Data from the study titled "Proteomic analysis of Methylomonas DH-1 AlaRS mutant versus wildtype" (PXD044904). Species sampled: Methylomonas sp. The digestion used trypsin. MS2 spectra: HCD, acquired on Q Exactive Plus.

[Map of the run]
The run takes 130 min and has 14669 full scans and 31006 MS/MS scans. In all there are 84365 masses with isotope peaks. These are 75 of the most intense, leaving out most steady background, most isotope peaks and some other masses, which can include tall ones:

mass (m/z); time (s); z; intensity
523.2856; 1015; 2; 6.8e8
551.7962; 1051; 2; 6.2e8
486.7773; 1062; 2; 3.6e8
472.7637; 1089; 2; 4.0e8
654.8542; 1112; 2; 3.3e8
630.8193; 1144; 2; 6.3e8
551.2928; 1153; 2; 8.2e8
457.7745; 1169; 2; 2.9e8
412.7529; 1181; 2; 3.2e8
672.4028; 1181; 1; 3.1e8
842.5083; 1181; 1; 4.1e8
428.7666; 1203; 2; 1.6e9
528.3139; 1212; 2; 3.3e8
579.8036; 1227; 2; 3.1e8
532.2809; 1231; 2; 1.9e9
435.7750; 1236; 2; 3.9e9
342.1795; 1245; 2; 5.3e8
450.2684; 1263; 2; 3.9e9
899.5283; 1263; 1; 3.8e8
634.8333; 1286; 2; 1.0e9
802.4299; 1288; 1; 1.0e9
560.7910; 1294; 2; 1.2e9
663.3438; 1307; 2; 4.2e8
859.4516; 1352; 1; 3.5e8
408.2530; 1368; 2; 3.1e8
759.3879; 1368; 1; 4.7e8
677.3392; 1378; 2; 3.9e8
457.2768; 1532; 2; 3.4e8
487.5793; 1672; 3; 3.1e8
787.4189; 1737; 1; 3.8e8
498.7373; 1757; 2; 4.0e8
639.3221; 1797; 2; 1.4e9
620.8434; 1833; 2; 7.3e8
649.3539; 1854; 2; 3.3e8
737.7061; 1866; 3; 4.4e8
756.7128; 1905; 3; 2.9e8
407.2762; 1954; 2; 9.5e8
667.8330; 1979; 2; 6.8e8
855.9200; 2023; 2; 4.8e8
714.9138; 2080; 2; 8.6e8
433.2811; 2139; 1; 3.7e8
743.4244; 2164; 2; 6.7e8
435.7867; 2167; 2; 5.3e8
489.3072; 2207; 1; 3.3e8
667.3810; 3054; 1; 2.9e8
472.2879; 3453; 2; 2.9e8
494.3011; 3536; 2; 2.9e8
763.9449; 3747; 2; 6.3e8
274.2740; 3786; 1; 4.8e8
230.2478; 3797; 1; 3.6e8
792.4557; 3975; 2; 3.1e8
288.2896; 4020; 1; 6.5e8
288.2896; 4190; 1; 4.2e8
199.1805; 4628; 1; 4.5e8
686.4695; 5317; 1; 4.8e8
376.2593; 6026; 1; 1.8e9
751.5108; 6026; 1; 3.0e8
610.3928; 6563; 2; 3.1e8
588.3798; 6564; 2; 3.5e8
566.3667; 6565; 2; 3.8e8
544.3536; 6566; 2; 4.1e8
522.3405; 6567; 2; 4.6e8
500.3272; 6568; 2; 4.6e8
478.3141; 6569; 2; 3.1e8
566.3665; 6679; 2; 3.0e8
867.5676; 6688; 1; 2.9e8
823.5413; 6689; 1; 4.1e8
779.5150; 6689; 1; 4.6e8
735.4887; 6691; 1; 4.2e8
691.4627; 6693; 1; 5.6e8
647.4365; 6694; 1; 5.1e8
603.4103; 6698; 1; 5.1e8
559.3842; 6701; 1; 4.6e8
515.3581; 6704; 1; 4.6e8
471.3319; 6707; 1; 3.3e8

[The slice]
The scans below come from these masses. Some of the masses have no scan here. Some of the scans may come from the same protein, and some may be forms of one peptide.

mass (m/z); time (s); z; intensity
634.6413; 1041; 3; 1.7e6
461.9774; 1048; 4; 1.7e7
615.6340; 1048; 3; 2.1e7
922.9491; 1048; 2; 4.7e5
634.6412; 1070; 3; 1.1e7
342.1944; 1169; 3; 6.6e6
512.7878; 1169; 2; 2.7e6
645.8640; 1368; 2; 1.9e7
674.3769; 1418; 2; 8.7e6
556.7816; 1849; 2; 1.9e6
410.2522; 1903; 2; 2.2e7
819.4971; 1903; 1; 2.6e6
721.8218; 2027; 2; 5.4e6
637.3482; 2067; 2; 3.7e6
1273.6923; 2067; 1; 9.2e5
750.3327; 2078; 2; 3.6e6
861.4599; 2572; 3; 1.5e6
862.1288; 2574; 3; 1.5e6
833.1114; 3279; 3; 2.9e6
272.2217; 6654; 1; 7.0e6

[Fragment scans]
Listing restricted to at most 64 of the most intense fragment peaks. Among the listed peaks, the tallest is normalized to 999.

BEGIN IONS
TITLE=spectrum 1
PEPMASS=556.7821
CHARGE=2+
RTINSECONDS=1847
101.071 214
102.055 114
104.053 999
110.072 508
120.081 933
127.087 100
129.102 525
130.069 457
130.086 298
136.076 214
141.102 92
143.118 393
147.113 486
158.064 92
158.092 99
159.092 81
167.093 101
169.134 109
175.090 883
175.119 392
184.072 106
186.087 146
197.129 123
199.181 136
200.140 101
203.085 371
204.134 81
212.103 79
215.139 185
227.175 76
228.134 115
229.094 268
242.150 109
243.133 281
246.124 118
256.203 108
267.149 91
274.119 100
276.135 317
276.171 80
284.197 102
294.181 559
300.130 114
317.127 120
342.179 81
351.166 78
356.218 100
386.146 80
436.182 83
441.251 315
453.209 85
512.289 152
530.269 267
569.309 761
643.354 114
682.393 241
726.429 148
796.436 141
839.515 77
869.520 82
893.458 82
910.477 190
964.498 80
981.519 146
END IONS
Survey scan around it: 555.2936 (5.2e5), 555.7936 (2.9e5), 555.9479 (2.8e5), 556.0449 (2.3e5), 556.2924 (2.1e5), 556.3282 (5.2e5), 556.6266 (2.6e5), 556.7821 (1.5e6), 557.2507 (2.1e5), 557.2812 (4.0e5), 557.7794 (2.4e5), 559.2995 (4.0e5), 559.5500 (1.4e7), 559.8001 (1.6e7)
Annotation:
* 104.053 = M immonium
* 120.081 = F immonium
* 175.090 = a2+
* 569.309 = y5+
* 294.181 = y2+
* 129.102 = y1-H2O+
* 147.113 = y1+
* 203.085 = b2+
* 276.135 = internal-GAF
* 441.251 = y3+
* 130.086 = y1-NH3+
* 229.094 = internal-NN
* 682.393 = y6+
* 910.477 = y8+
* 512.289 = y4+
* 186.087 = internal-AN
* 981.519 = y9+
* 796.436 = y7+
* 317.127 = b3+
* 228.134 = internal-NI
* 300.130 = internal-ANN
* 242.150 = internal-IGA
* 200.140 = internal-NI-CO
* 158.092 = internal-AN-CO
* 893.458 = y8-NH3+
* 342.179 = internal-NNI
* 964.498 = y9-NH3+
* 276.171 = y2-H2O+
Match: MANNIGAFFK
Confidence: 0.99
Runners-up: none close
From: Formate dehydrogenase (A1507_10670, A0A177NJV2, Methylomonas koyamae)

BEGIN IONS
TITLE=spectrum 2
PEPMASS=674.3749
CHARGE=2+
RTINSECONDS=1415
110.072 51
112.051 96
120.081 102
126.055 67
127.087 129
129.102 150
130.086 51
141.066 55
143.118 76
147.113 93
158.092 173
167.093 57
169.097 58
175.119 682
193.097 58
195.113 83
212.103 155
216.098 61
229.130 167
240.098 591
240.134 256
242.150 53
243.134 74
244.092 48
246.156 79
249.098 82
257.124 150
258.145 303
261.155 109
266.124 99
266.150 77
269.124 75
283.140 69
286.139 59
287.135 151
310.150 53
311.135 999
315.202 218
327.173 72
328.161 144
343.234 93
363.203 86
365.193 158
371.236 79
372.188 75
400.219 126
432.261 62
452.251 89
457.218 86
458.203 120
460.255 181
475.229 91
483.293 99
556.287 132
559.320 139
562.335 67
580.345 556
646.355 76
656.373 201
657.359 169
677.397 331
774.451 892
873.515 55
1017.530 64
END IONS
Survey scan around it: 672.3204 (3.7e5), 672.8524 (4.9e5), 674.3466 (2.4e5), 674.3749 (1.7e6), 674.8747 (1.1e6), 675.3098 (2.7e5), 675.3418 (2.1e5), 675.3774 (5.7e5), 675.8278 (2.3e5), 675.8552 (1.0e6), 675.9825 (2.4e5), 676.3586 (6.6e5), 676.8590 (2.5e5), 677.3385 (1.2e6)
Annotation: no ion series assigned
Match: no peptide assigned

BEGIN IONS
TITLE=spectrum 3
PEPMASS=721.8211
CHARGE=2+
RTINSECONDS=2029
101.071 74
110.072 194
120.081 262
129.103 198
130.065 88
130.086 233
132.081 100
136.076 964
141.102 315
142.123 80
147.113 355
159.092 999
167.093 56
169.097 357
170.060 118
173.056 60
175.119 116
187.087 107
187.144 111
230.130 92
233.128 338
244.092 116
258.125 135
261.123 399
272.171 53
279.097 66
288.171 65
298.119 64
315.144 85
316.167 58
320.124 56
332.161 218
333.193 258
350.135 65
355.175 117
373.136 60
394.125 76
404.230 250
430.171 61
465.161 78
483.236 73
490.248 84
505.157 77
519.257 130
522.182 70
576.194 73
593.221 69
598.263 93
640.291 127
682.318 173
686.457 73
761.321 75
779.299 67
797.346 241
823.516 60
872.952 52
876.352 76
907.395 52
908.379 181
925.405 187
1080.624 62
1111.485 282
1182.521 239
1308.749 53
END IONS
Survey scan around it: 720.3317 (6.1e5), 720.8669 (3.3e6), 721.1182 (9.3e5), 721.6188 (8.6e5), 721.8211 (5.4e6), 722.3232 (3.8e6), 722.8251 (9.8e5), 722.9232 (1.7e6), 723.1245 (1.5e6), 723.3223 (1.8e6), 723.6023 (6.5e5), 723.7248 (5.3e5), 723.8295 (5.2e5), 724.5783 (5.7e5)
Annotation:
* 159.092 = W immonium
* 136.076 = Y immonium
* 261.123 = b2+
* 169.097 = internal-PA
* 147.113 = y1+
* 233.128 = a2+
* 141.102 = internal-PA-CO
* 1111.485 = y8+
* 333.193 = y2+
* 404.230 = y3+
* 797.346 = y6+
* 1182.521 = y9+
* 130.086 = y1-NH3+
* 332.161 = b3+
* 129.103 = y1-H2O+
* 925.405 = y7+
* 908.379 = y7-NH3+
* 682.318 = y5+
* 258.125 = internal-AW
* 519.257 = y4+
* 640.291 = y10++
* 355.175 = internal-PAW
* 244.092 = internal-QD
* 598.263 = internal-PAWQD
* 230.130 = internal-AW-CO
* 315.144 = internal-WQ
* 465.161 = internal-DYDA
* 394.125 = internal-DYD
* 761.321 = b6+
* 101.071 = Q immonium
* 483.236 = internal-PAWQ
* 522.182 = internal-QDYD
* 279.097 = internal-DY
* 350.135 = internal-YDA
* 430.171 = internal-WQD
* 316.167 = y2-NH3+
* 907.395 = y7-H2O+
Match: YPAWQDYDAWK
Confidence: 0.99
Runners-up: none close
From: Copper oxidase (A1507_12935, A0A177NCH8, Methylomonas koyamae)

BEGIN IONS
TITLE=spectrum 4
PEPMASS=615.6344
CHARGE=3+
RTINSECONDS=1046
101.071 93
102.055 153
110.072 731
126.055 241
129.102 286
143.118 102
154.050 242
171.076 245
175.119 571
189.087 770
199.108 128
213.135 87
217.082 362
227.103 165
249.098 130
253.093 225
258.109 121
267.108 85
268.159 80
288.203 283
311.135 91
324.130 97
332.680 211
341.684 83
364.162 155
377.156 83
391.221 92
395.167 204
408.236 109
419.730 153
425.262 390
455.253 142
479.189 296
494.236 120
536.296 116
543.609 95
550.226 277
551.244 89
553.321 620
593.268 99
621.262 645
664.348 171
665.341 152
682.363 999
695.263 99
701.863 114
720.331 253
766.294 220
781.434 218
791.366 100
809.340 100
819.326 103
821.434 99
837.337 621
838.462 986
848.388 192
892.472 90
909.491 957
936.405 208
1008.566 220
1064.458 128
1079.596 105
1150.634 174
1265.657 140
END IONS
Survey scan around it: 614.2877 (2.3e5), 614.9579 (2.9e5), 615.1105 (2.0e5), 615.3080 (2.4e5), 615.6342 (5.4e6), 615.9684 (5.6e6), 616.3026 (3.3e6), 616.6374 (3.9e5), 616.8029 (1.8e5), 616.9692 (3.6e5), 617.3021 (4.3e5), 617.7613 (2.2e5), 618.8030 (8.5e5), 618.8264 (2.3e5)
Annotation:
* 682.363 = y5+
* 909.491 = y8+
* 189.087 = a2+
* 110.072 = H immonium
* 621.262 = internal-PEHDAA
* 837.337 = b8+
* 553.321 = y4+
* 175.119 = y1+
* 425.262 = y3+
* 217.082 = b2+
* 479.189 = internal-PEHD
* 288.203 = y2+
* 550.226 = internal-PEHDA
* 253.093 = internal-HD
* 1008.566 = y9+
* 766.294 = b7+
* 781.434 = y6+
* 332.680 = y5-H2O++
* 936.405 = b9+
* 395.167 = internal-EQH
* 1150.634 = y11+
* 664.348 = y5-H2O+
* 227.103 = internal-EP
* 364.162 = internal-PEH
* 102.055 = E immonium
* 419.730 = y7++
* 665.341 = y5-NH3+
* 455.253 = y8++
* 1265.657 = y12+
* 249.098 = internal-EH-H2O
* 199.108 = internal-EP-CO
* 1064.458 = b11+
* 258.109 = internal-EQ
* 494.236 = internal-VEQH
* 536.296 = y4-NH3+
* 701.863 = y13++
* 408.236 = y3-NH3+
* 1079.596 = y10+
* 819.326 = b8-H2O+
* 809.340 = a8+
* 695.263 = b6+
* 821.434 = y7-NH3+
* 324.130 = internal-HDA
* 543.609 = y15+++
* 101.071 = Q immonium
* 391.221 = y6++
* 892.472 = y8-NH3+
* 213.135 = y3++
* 267.108 = internal-EH
* 341.684 = y5++
* 377.156 = internal-EQH-H2O
Match: SEPEHDAAVAGVEQHIR
Confidence: 0.99
Runners-up: none close
From: Formate dehydrogenase (A1507_10670, A0A177NJV2, Methylomonas koyamae)

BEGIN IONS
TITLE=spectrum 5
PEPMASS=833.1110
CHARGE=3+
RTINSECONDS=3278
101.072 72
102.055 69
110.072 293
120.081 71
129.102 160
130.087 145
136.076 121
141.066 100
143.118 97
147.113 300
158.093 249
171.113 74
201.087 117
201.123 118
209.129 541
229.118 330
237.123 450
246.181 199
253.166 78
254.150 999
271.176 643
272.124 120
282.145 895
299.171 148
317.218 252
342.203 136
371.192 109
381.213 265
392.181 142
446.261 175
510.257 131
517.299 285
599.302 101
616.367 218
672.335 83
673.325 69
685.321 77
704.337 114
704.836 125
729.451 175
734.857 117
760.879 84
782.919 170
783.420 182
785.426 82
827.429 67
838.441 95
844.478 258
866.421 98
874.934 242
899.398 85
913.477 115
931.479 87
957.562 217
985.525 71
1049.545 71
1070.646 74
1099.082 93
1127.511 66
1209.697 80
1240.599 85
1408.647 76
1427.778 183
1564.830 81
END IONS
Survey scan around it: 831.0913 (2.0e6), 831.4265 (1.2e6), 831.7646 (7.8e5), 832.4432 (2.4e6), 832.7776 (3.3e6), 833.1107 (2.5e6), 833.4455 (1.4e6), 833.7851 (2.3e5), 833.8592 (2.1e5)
Annotation:
* 147.113 = y1+
* 110.072 = H immonium
* 517.299 = y5+
* 844.478 = y8+
* 317.218 = y3+
* 616.367 = y6+
* 957.562 = y9+
* 246.181 = y2+
* 446.261 = y4+
* 729.451 = y7+
* 129.102 = y1-H2O+
* 130.087 = y1-NH3+
* 392.181 = internal-VEY
* 342.203 = internal-IVE
* 136.076 = Y immonium
* 272.124 = internal-AEA
* 371.192 = internal-VAEA
* 1408.647 = b12-H2O+
* 1070.646 = y10+
* 101.072 = a1+
* 102.055 = E immonium
Match: QIVEYIQHDGNELLDIVAEAVK picked at isotope +1
Confidence: 0.85
Runners-up: none close
From: Formate dehydrogenase (A1507_10670, A0A177NJV2, Methylomonas koyamae)

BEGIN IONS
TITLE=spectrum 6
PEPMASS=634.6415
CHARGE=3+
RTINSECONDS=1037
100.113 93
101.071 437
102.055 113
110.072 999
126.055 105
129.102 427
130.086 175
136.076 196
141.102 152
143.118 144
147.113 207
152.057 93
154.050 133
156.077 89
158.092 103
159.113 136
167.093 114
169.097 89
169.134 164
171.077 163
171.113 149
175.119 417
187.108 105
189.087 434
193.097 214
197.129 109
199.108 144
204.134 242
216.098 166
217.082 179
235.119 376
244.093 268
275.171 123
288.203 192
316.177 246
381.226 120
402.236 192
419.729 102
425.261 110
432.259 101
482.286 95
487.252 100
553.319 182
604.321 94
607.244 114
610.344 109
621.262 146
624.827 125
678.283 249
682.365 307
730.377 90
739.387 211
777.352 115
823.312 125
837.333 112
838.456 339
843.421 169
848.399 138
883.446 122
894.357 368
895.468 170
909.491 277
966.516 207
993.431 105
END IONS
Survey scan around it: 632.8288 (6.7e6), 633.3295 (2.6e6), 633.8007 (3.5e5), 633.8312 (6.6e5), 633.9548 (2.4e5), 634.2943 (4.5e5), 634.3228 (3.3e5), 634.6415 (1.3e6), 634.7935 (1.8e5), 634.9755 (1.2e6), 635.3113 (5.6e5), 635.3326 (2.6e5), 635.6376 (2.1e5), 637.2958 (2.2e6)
Compared with scan 4, this peptide measures about 57.02 Da heavier. Recurring here: scan 4's b2+, y1+, y2+, y3+, y4+, y5+, y7++ and y8+. Moved by the same mass, divided by the ion's charge: that scan's b8+ to 894.357, b9+ to 993.431, y6+ to 838.456 (y7+ here), y13++ to 730.377.
Annotation:
* 110.072 = H immonium
* 101.071 = Q immonium
* 189.087 = a2+
* 175.119 = y1+
* 894.357 = b8+
* 838.456 = y7+
* 682.365 = y5+
* 909.491 = y8+
* 678.283 = internal-PEH(cam)DAA
* 288.203 = y2+
* 553.319 = y4+
* 217.082 = b2+
* 843.421 = y15++
* 607.244 = internal-PEH(cam)DA
* 102.055 = E immonium
* 425.261 = y3+
* 993.431 = b9+
* 158.092 = y1-NH3+
* 419.729 = y7++
* 730.377 = y13++
Match: SEPEH(cam)DAAVAGVEQHIR
Confidence: 0.60
Runners-up: SEPEHD(cam)AAVAGVEQHIR (0.10)
The site of the modification is ambiguous.
From: Formate dehydrogenase (A1507_10670, A0A177NJV2, Methylomonas koyamae), if the peptide is right

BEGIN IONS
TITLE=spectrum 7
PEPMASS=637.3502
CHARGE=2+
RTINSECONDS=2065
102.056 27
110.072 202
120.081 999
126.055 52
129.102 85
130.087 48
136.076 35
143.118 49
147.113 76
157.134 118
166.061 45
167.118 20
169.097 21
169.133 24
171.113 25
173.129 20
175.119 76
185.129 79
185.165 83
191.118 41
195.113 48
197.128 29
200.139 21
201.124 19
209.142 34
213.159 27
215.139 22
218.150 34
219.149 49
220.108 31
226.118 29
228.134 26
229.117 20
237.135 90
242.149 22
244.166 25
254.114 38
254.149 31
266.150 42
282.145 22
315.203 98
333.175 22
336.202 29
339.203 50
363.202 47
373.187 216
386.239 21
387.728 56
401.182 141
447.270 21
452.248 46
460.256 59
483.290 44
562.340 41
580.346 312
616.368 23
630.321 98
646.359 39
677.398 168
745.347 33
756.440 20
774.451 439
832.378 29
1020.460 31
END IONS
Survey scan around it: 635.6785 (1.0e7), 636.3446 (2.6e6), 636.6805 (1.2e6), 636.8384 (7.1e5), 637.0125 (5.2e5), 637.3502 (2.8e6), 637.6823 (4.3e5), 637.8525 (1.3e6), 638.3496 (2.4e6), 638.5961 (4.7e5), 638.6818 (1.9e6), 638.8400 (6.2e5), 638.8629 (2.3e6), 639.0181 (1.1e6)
Annotation:
* 120.081 = F immonium
* 774.451 = y8+
* 580.346 = y6+
* 373.187 = a4+
* 677.398 = y7+
* 401.182 = b4+
* 315.203 = y3+
* 129.102 = y1-H2O+
* 147.113 = y1+
* 460.256 = internal-PPPPA
* 387.728 = y8++
* 339.203 = y7++
* 195.113 = internal-PP
* 130.087 = y1-NH3+
* 363.202 = internal-PPPA
* 483.290 = y5+
* 266.150 = internal-PPA
* 254.114 = b3+
* 218.150 = y2+
* 197.128 = internal-VP
* 226.118 = a3+
* 169.133 = internal-VP-CO
* 386.239 = y4+
* 169.097 = internal-PA
* 200.139 = y2-H2O+
* 167.118 = internal-PP-CO
* 201.124 = y2-NH3+
Match: (pyro)-QAAFVPPPPAPAK
Confidence: 0.99
Runners-up: none close
From: Copper oxidase (A1507_12935, A0A177NCH8, Methylomonas koyamae)

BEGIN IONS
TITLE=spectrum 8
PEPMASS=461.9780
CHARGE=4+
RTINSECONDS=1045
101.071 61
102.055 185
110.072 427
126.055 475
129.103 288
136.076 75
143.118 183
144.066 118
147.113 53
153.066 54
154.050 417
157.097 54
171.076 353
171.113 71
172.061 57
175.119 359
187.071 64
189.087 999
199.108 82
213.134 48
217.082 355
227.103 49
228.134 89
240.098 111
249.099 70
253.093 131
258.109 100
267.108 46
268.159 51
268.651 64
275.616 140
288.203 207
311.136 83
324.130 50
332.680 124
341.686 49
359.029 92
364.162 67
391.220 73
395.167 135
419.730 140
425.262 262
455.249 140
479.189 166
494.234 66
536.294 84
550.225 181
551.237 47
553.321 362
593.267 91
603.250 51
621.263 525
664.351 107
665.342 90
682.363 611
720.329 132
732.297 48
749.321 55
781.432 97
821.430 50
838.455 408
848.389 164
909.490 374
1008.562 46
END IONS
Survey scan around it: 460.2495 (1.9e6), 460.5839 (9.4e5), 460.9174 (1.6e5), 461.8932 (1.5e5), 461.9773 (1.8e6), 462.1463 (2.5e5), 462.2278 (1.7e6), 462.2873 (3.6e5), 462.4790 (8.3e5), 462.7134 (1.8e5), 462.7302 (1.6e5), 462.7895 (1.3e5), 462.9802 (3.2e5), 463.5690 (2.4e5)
Same neutral mass as scan 4, in a different charge state and at about the same time. Shared peaks include that scan's y5+, y5++, y6+, y6++, y7++, y8+, y8++ and y9+.
Annotation:
* 189.087 = a2+
* 682.363 = y5+
* 621.263 = internal-PEHDAA
* 110.072 = H immonium
* 838.455 = y7+
* 909.490 = y8+
* 553.321 = y4+
* 175.119 = y1+
* 217.082 = b2+
* 129.103 = internal-GV-CO
* 425.262 = y3+
* 288.203 = y2+
* 102.055 = E immonium
* 143.118 = internal-AV-CO
* 550.225 = internal-PEHDA
* 479.189 = internal-PEHD
* 455.249 = y8++
* 419.730 = y7++
* 395.167 = internal-EQH
* 253.093 = internal-HD
* 332.680 = y5-H2O++
* 240.098 = internal-EQ-H2O
* 664.351 = y5-H2O+
* 258.109 = internal-EQ
* 781.432 = y6+
* 665.342 = y5-NH3+
* 228.134 = internal-VAG
* 536.294 = y4-NH3+
* 199.108 = internal-EP-CO
* 391.220 = y6++
* 171.113 = internal-AV
* 249.099 = internal-EH-H2O
* 364.162 = internal-PEH
* 494.234 = internal-VEQH
* 268.651 = y4-NH3++
* 187.071 = internal-DA
* 101.071 = Q immonium
* 157.097 = internal-GV
* 324.130 = internal-HDA
* 821.430 = y7-NH3+
* 341.686 = y5++
* 227.103 = internal-EP
* 213.134 = y3++
* 267.108 = internal-EH
* 1008.562 = y9+
Match: SEPEHDAAVAGVEQHIR
Confidence: 0.99
Runners-up: none close
From: Formate dehydrogenase (A1507_10670, A0A177NJV2, Methylomonas koyamae)

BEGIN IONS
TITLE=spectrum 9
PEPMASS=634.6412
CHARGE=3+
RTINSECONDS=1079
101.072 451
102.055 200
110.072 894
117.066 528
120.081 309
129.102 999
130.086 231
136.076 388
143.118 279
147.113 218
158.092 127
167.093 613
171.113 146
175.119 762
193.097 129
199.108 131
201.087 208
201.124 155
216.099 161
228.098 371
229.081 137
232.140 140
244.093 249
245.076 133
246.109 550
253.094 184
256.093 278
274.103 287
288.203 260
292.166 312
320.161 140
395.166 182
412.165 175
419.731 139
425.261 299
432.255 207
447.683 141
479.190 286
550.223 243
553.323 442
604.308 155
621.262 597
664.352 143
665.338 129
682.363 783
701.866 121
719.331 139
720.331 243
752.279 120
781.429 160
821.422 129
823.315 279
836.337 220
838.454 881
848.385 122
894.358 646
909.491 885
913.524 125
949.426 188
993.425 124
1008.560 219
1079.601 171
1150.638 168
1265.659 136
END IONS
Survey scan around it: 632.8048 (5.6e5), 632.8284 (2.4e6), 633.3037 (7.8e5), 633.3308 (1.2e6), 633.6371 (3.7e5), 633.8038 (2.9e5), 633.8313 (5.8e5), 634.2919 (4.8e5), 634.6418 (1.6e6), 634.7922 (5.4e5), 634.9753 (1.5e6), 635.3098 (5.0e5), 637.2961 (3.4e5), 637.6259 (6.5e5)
Compared with scan 8, this peptide measures about 57.02 Da heavier. Shared peaks include that scan's y3+, y4+, y5+, y6+, y7+, y7++, y8+ and y9+. Moved by the same mass: that scan's b2+ to 274.103.
Annotation:
* 110.072 = H immonium
* 909.491 = y8+
* 838.454 = y7+
* 682.363 = y5+
* 175.119 = y1+
* 894.358 = b8+
* 621.262 = internal-PEHDAA
* 246.109 = a2+
* 117.066 = a1+
* 101.072 = Q immonium
* 553.323 = y4+
* 425.261 = y3+
* 274.103 = b2+
* 479.190 = internal-PEHD
* 823.315 = b7+
* 143.118 = internal-AV-CO
* 256.093 = b2-H2O+
* 288.203 = y2+
* 550.223 = internal-PEHDA
* 1008.560 = y9+
* 102.055 = E immonium
* 253.094 = internal-HD
* 395.166 = internal-EQH
* 412.165 = b7++
* 1079.601 = y10+
* 1150.638 = y11+
* 781.429 = y6+
* 171.113 = internal-AV
* 664.352 = y5-H2O+
* 447.683 = b8++
* 419.731 = y7++
* 1265.659 = y12+
* 665.338 = y5-NH3+
* 821.422 = y7-NH3+
* 158.092 = y1-NH3+
* 993.425 = b9+
* 701.866 = y13++
* 752.279 = b6+
Match: (cam)-SEPEHDAAVAGVEQHIR
Confidence: 0.70
Runners-up: none close
From: Formate dehydrogenase (A1507_10670, A0A177NJV2, Methylomonas koyamae), if the peptide is right

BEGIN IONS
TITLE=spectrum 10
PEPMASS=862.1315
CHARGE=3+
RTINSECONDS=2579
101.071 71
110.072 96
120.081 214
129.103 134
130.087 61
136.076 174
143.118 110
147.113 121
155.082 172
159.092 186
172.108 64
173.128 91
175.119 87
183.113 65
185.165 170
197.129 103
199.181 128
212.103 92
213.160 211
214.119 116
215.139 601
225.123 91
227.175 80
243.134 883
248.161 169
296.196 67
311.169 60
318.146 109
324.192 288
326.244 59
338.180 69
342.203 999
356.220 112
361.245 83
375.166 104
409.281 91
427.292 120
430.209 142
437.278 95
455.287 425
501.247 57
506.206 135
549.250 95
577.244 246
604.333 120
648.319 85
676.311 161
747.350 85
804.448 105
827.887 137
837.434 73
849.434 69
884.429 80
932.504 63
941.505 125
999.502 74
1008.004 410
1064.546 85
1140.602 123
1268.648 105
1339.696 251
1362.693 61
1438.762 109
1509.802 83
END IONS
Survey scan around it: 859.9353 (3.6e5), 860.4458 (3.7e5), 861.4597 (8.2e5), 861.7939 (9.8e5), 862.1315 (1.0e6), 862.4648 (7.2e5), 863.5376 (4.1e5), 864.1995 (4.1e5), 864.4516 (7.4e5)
Annotation:
* 342.203 = b3+
* 243.134 = b2+
* 215.139 = a2+
* 455.287 = b4+
* 1008.004 = y19++
* 324.192 = b3-H2O+
* 1339.696 = y12+
* 577.244 = internal-PGYGMA
* 213.160 = internal-IV
* 136.076 = Y immonium
* 155.082 = internal-PG
* 185.165 = internal-IV-CO
* 248.161 = y2+
* 506.206 = internal-PGYGM
* 129.103 = y1-H2O+
* 199.181 = internal-II-CO
* 941.505 = y8+
* 1140.602 = y10+
* 147.113 = y1+
* 427.292 = a4+
* 604.333 = y5+
* 214.119 = internal-VN
* 1438.762 = y13+
* 318.146 = internal-PGY
* 804.448 = y7+
* 375.166 = internal-PGYG
* 110.072 = H immonium
* 437.278 = b4-H2O+
* 225.123 = b2-H2O+
* 1064.546 = y20++
* 1509.802 = y14+
* 361.245 = y3+
* 227.175 = internal-II
* 101.071 = Q immonium
* 338.180 = internal-HTV
* 849.434 = y16++
* 130.087 = y1-NH3+
* 326.244 = internal-IVI
Match: EIVIIPGYGMAVAQAQHTVNEITK picked at isotope +2
Confidence: 0.99
Runners-up: none close
From: NAD(P) transhydrogenase subunit beta (EDE11_109150, A0ABY2CLT6, Methylomonas methanica)

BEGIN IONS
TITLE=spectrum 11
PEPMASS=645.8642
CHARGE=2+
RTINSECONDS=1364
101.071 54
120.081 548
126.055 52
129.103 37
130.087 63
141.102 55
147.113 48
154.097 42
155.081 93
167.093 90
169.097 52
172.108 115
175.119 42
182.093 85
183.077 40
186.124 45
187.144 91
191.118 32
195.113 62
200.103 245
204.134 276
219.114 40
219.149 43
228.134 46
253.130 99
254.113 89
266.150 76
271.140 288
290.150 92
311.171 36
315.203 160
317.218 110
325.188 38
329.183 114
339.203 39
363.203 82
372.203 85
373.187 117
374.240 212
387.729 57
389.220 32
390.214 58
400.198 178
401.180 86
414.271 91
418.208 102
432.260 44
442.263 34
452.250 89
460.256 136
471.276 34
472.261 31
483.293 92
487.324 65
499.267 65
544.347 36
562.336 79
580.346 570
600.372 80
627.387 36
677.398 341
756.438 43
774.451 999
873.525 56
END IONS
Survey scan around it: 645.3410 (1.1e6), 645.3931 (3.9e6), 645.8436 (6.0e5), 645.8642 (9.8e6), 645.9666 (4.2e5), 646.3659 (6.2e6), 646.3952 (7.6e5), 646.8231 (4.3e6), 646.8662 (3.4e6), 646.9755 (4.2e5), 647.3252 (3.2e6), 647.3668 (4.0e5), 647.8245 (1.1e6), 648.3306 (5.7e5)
Compared with scan 7, the neutral mass is about 17.03 Da heavier. Shared peaks include that scan's y1+, y3+, y5+, y6+, y7+, y7++, y8+ and y8++. Moved by the same mass: scan 7's b3+ to 271.140, b4+ to 418.208.
Annotation:
* 774.451 = y8+
* 580.346 = y6+
* 120.081 = F immonium
* 677.398 = y7+
* 271.140 = b3+
* 200.103 = b2+
* 400.198 = b4-H2O+
* 315.203 = y3+
* 460.256 = internal-PPPPA
* 172.108 = a2+
* 418.208 = b4+
* 253.130 = b3-H2O+
* 290.150 = internal-AAF
* 483.293 = y5+
* 254.113 = b3-NH3+
* 401.180 = b4-NH3+
* 182.093 = b2-H2O+
* 363.203 = internal-PPPA
* 266.150 = internal-PPA
* 499.267 = b5-H2O+
* 130.087 = y1-NH3+
* 195.113 = internal-PP
* 390.214 = a4+
* 387.729 = y8++
* 873.525 = y9+
* 141.102 = internal-PA-CO
* 101.071 = a1+
* 169.097 = internal-PA
* 147.113 = y1+
* 183.077 = b2-NH3+
* 219.114 = internal-AF
* 339.203 = y7++
* 129.103 = y1-H2O+
* 191.118 = internal-AF-CO
* 389.220 = internal-AAFV
Match: QAAFVPPPPAPAK
Confidence: 0.99
Runners-up: none close
From: Copper oxidase (A1507_12935, A0A177NCH8, Methylomonas koyamae)

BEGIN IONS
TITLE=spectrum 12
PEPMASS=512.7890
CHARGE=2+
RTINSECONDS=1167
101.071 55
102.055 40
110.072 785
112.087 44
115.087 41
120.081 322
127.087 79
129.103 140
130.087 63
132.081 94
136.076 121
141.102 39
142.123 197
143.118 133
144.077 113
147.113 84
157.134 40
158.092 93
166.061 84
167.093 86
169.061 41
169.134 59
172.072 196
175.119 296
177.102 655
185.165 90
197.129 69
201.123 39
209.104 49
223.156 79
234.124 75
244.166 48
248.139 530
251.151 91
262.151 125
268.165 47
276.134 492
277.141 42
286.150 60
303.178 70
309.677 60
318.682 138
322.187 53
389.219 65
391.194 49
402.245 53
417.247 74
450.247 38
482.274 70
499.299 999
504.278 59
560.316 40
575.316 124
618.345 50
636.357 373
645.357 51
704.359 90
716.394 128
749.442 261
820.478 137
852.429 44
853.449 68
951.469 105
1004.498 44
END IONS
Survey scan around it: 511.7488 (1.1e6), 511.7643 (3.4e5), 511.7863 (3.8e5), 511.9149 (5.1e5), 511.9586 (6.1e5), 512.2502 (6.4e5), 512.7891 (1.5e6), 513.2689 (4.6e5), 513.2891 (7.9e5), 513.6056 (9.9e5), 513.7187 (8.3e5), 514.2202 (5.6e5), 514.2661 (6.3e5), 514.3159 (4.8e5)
Annotation:
* 499.299 = y5+
* 110.072 = H immonium
* 177.102 = a1+
* 248.139 = a2+
* 276.134 = b2+
* 636.357 = y6+
* 120.081 = F immonium
* 175.119 = y1+
* 749.442 = y7+
* 318.682 = y6++
* 820.478 = y8+
* 158.092 = y1-NH3+
* 251.151 = internal-IH
* 223.156 = internal-IH-CO
* 303.178 = y3+
* 482.274 = y5-NH3+
* 197.129 = internal-PV
* 389.219 = b3+
* 286.150 = y3-NH3+
* 169.134 = internal-PV-CO
* 504.278 = p-NH3++
* 322.187 = internal-AIH
* 402.245 = y4+
* 268.165 = internal-PVA
* 112.087 = R-NH3 immonium
Match: (cam)-FAIHPVAGR
Confidence: 0.90
Runners-up: none close
From: NAD(P) transhydrogenase subunit beta (EDE11_109150, A0ABY2CLT6, Methylomonas methanica)

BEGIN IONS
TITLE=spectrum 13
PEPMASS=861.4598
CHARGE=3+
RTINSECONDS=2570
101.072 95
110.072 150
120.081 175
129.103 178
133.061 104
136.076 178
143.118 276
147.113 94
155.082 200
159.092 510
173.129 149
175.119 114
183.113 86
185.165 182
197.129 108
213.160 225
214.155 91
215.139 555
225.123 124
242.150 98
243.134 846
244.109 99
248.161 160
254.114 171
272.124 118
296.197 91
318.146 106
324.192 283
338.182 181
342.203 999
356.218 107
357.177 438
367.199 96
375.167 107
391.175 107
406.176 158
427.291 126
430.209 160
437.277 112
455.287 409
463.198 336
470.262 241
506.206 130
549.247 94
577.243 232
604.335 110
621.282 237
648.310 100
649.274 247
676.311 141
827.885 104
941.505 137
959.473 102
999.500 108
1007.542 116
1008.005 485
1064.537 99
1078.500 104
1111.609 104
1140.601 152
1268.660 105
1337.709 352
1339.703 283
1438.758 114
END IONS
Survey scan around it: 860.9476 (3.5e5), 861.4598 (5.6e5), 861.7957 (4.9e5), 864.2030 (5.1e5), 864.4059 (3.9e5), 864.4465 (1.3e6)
Annotation:
* 342.203 = b3+
* 243.134 = b2+
* 215.139 = a2+
* 1008.005 = y19++
* 357.177 = internal-NEI
* 455.287 = b4+
* 324.192 = b3-H2O+
* 1339.703 = y12+
* 577.243 = internal-PGYGMA
* 213.160 = internal-IV
* 155.082 = internal-PG
* 185.165 = internal-IV-CO
* 338.182 = internal-HTV
* 136.076 = Y immonium
* 129.103 = y1-H2O+
* 248.161 = y2+
* 1140.601 = y10+
* 110.072 = H immonium
* 941.505 = y8+
* 506.206 = internal-PGYGM
* 427.291 = a4+
* 225.123 = b2-H2O+
* 1438.758 = y13+
* 437.277 = b4-H2O+
* 604.335 = y5+
* 999.500 = y19-NH3++
* 375.167 = internal-PGYG
* 318.146 = internal-PGY
* 1268.660 = y11+
* 959.473 = y18++
* 1064.537 = y20++
* 242.150 = internal-AVA
* 101.072 = Q immonium
* 147.113 = y1+
Match: EIVIIPGYGMAVAQAQHTVNEITK
Confidence: 0.99
Runners-up: none close
From: NAD(P) transhydrogenase subunit beta (EDE11_109150, A0ABY2CLT6, Methylomonas methanica)

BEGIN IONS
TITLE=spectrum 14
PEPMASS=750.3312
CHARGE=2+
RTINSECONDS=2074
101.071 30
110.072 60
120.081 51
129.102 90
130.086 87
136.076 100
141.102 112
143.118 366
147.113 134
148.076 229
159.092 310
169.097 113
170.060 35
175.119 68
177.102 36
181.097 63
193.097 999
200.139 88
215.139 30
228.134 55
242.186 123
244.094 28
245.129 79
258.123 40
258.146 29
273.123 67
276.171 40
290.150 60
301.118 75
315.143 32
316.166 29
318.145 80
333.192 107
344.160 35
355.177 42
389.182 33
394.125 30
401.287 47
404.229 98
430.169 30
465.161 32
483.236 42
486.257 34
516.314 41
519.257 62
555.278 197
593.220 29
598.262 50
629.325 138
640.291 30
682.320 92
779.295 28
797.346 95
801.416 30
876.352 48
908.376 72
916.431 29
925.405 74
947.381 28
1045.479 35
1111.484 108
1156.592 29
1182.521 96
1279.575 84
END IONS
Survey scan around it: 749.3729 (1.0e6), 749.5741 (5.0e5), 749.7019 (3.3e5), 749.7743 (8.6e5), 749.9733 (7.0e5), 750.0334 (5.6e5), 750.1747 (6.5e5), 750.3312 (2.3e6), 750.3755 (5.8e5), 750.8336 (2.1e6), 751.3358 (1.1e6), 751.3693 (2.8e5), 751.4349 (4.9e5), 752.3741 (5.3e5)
Relative to scan 3, the neutral mass is about 57.02 Da heavier. Recurring here: scan 3's y3+, y4+, y5+, y6+, y7+, y8+, y9+ and y10++. Shifted by that mass: scan 3's b2+ to 318.145, b3+ to 389.182.
Annotation:
* 193.097 = a1+
* 159.092 = W immonium
* 147.113 = y1+
* 169.097 = internal-PA
* 141.102 = internal-PA-CO
* 1111.484 = y8+
* 333.192 = y2+
* 136.076 = Y immonium
* 404.229 = y3+
* 1182.521 = y9+
* 797.346 = y6+
* 682.320 = y5+
* 129.102 = y1-H2O+
* 130.086 = y1-NH3+
* 1279.575 = y10+
* 318.145 = b2+
* 925.405 = y7+
* 908.376 = y7-NH3+
* 519.257 = y4+
* 290.150 = a2+
* 598.262 = internal-PAWQD
* 483.236 = internal-PAWQ
* 355.177 = internal-PAW
* 258.123 = internal-AW
* 389.182 = b3+
* 465.161 = internal-DYDA
* 315.143 = internal-WQ
* 101.071 = Q immonium
* 640.291 = y10++
* 430.169 = internal-WQD
* 394.125 = internal-DYD
* 316.166 = y2-NH3+
* 244.094 = internal-QD
Match: (cam)-YPAWQDYDAWK
Confidence: 0.85
Runners-up: none close
From: Copper oxidase (A1507_12935, A0A177NCH8, Methylomonas koyamae)

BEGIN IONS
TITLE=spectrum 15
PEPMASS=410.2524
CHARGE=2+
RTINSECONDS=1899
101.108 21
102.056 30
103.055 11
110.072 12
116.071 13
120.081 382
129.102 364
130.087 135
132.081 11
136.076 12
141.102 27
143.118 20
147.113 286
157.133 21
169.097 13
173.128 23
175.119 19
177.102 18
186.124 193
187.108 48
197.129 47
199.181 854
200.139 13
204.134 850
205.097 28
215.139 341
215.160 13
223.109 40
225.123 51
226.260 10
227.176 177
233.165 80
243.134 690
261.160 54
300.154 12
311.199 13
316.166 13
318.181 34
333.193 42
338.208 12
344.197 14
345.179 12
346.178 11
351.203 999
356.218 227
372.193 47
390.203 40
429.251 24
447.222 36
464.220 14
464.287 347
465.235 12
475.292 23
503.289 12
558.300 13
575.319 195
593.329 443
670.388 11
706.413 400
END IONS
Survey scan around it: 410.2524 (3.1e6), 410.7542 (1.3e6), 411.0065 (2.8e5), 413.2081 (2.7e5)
Annotation:
* 351.203 = y3+
* 199.181 = a2+
* 204.134 = y2+
* 243.134 = internal-LE
* 593.329 = y5+
* 706.413 = y6+
* 120.081 = F immonium
* 129.102 = y1-H2O+
* 464.287 = y4+
* 215.139 = internal-LE-CO
* 147.113 = y1+
* 356.218 = b3+
* 575.319 = y5-H2O+
* 186.124 = y2-H2O+
* 227.176 = b2+
* 130.087 = y1-NH3+
* 233.165 = internal-LF-CO
* 261.160 = internal-LF
* 225.123 = internal-LE-H2O
* 187.108 = y2-NH3+
* 372.193 = internal-ELF-H2O
* 333.193 = y3-H2O+
* 390.203 = internal-ELF
* 447.222 = internal-ELFG
* 318.181 = internal-LFG
* 102.056 = E immonium
* 205.097 = internal-FG
* 101.108 = K immonium
* 177.102 = internal-FG-CO
* 503.289 = internal-LELF
* 338.208 = b3-H2O+
Match: ILELFGK
Confidence: 0.99
Runners-up: none close
From: Copper oxidase (A1507_12935, A0A177NCH8, Methylomonas koyamae)

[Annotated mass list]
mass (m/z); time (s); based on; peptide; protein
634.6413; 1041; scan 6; SEPEH(cam)DAAVAGVEQHIR (uncertain); Formate dehydrogenase (A0A177NJV2), if the peptide is right
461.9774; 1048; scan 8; SEPEHDAAVAGVEQHIR; Formate dehydrogenase (A0A177NJV2)
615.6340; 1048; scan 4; SEPEHDAAVAGVEQHIR; Formate dehydrogenase (A0A177NJV2)
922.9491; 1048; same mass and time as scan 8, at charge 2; SEPEHDAAVAGVEQHIR; Formate dehydrogenase (A0A177NJV2)
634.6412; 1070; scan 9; (cam)-SEPEHDAAVAGVEQHIR (uncertain); Formate dehydrogenase (A0A177NJV2), if the peptide is right
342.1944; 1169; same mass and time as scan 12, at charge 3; (cam)-FAIHPVAGR; NAD(P) transhydrogenase subunit beta (A0ABY2CLT6)
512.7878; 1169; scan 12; (cam)-FAIHPVAGR; NAD(P) transhydrogenase subunit beta (A0ABY2CLT6)
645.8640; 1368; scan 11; QAAFVPPPPAPAK; Copper oxidase (A0A177NCH8)
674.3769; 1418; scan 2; unknown; -
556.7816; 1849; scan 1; MANNIGAFFK; Formate dehydrogenase (A0A177NJV2)
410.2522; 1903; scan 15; ILELFGK; Copper oxidase (A0A177NCH8)
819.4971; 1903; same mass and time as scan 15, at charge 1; ILELFGK; Copper oxidase (A0A177NCH8)
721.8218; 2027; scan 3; YPAWQDYDAWK; Copper oxidase (A0A177NCH8)
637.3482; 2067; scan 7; (pyro)-QAAFVPPPPAPAK; Copper oxidase (A0A177NCH8)
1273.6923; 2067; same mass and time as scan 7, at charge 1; (pyro)-QAAFVPPPPAPAK; Copper oxidase (A0A177NCH8)
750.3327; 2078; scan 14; (cam)-YPAWQDYDAWK; Copper oxidase (A0A177NCH8)
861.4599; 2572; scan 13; EIVIIPGYGMAVAQAQHTVNEITK; NAD(P) transhydrogenase subunit beta (A0ABY2CLT6)
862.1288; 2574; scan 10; EIVIIPGYGMAVAQAQHTVNEITK picked at isotope +2; NAD(P) transhydrogenase subunit beta (A0ABY2CLT6)
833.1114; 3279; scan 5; QIVEYIQHDGNELLDIVAEAVK picked at isotope +1; Formate dehydrogenase (A0A177NJV2)
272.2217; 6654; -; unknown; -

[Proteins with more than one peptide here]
- Scans 1, 4, 5 and 8: 3 peptides of Formate dehydrogenase (A1507_10670, A0A177NJV2, Methylomonas koyamae). These scans cover residues 9-35 and 45-66 of its 72 residues. Scans 6 and 9 may belong here too.
- Scans 3, 7, 11, 14 and 15: 3 peptides of Copper oxidase (A1507_12935, A0A177NCH8, Methylomonas koyamae). These scans cover residues 495-505, 517-529 and 568-574 of its 575 residues.
- Scans 10, 12 and 13: 2 peptides of NAD(P) transhydrogenase subunit beta (EDE11_109150, A0ABY2CLT6, Methylomonas methanica). These scans cover residues 306-329 and 340-348 of its 462 residues.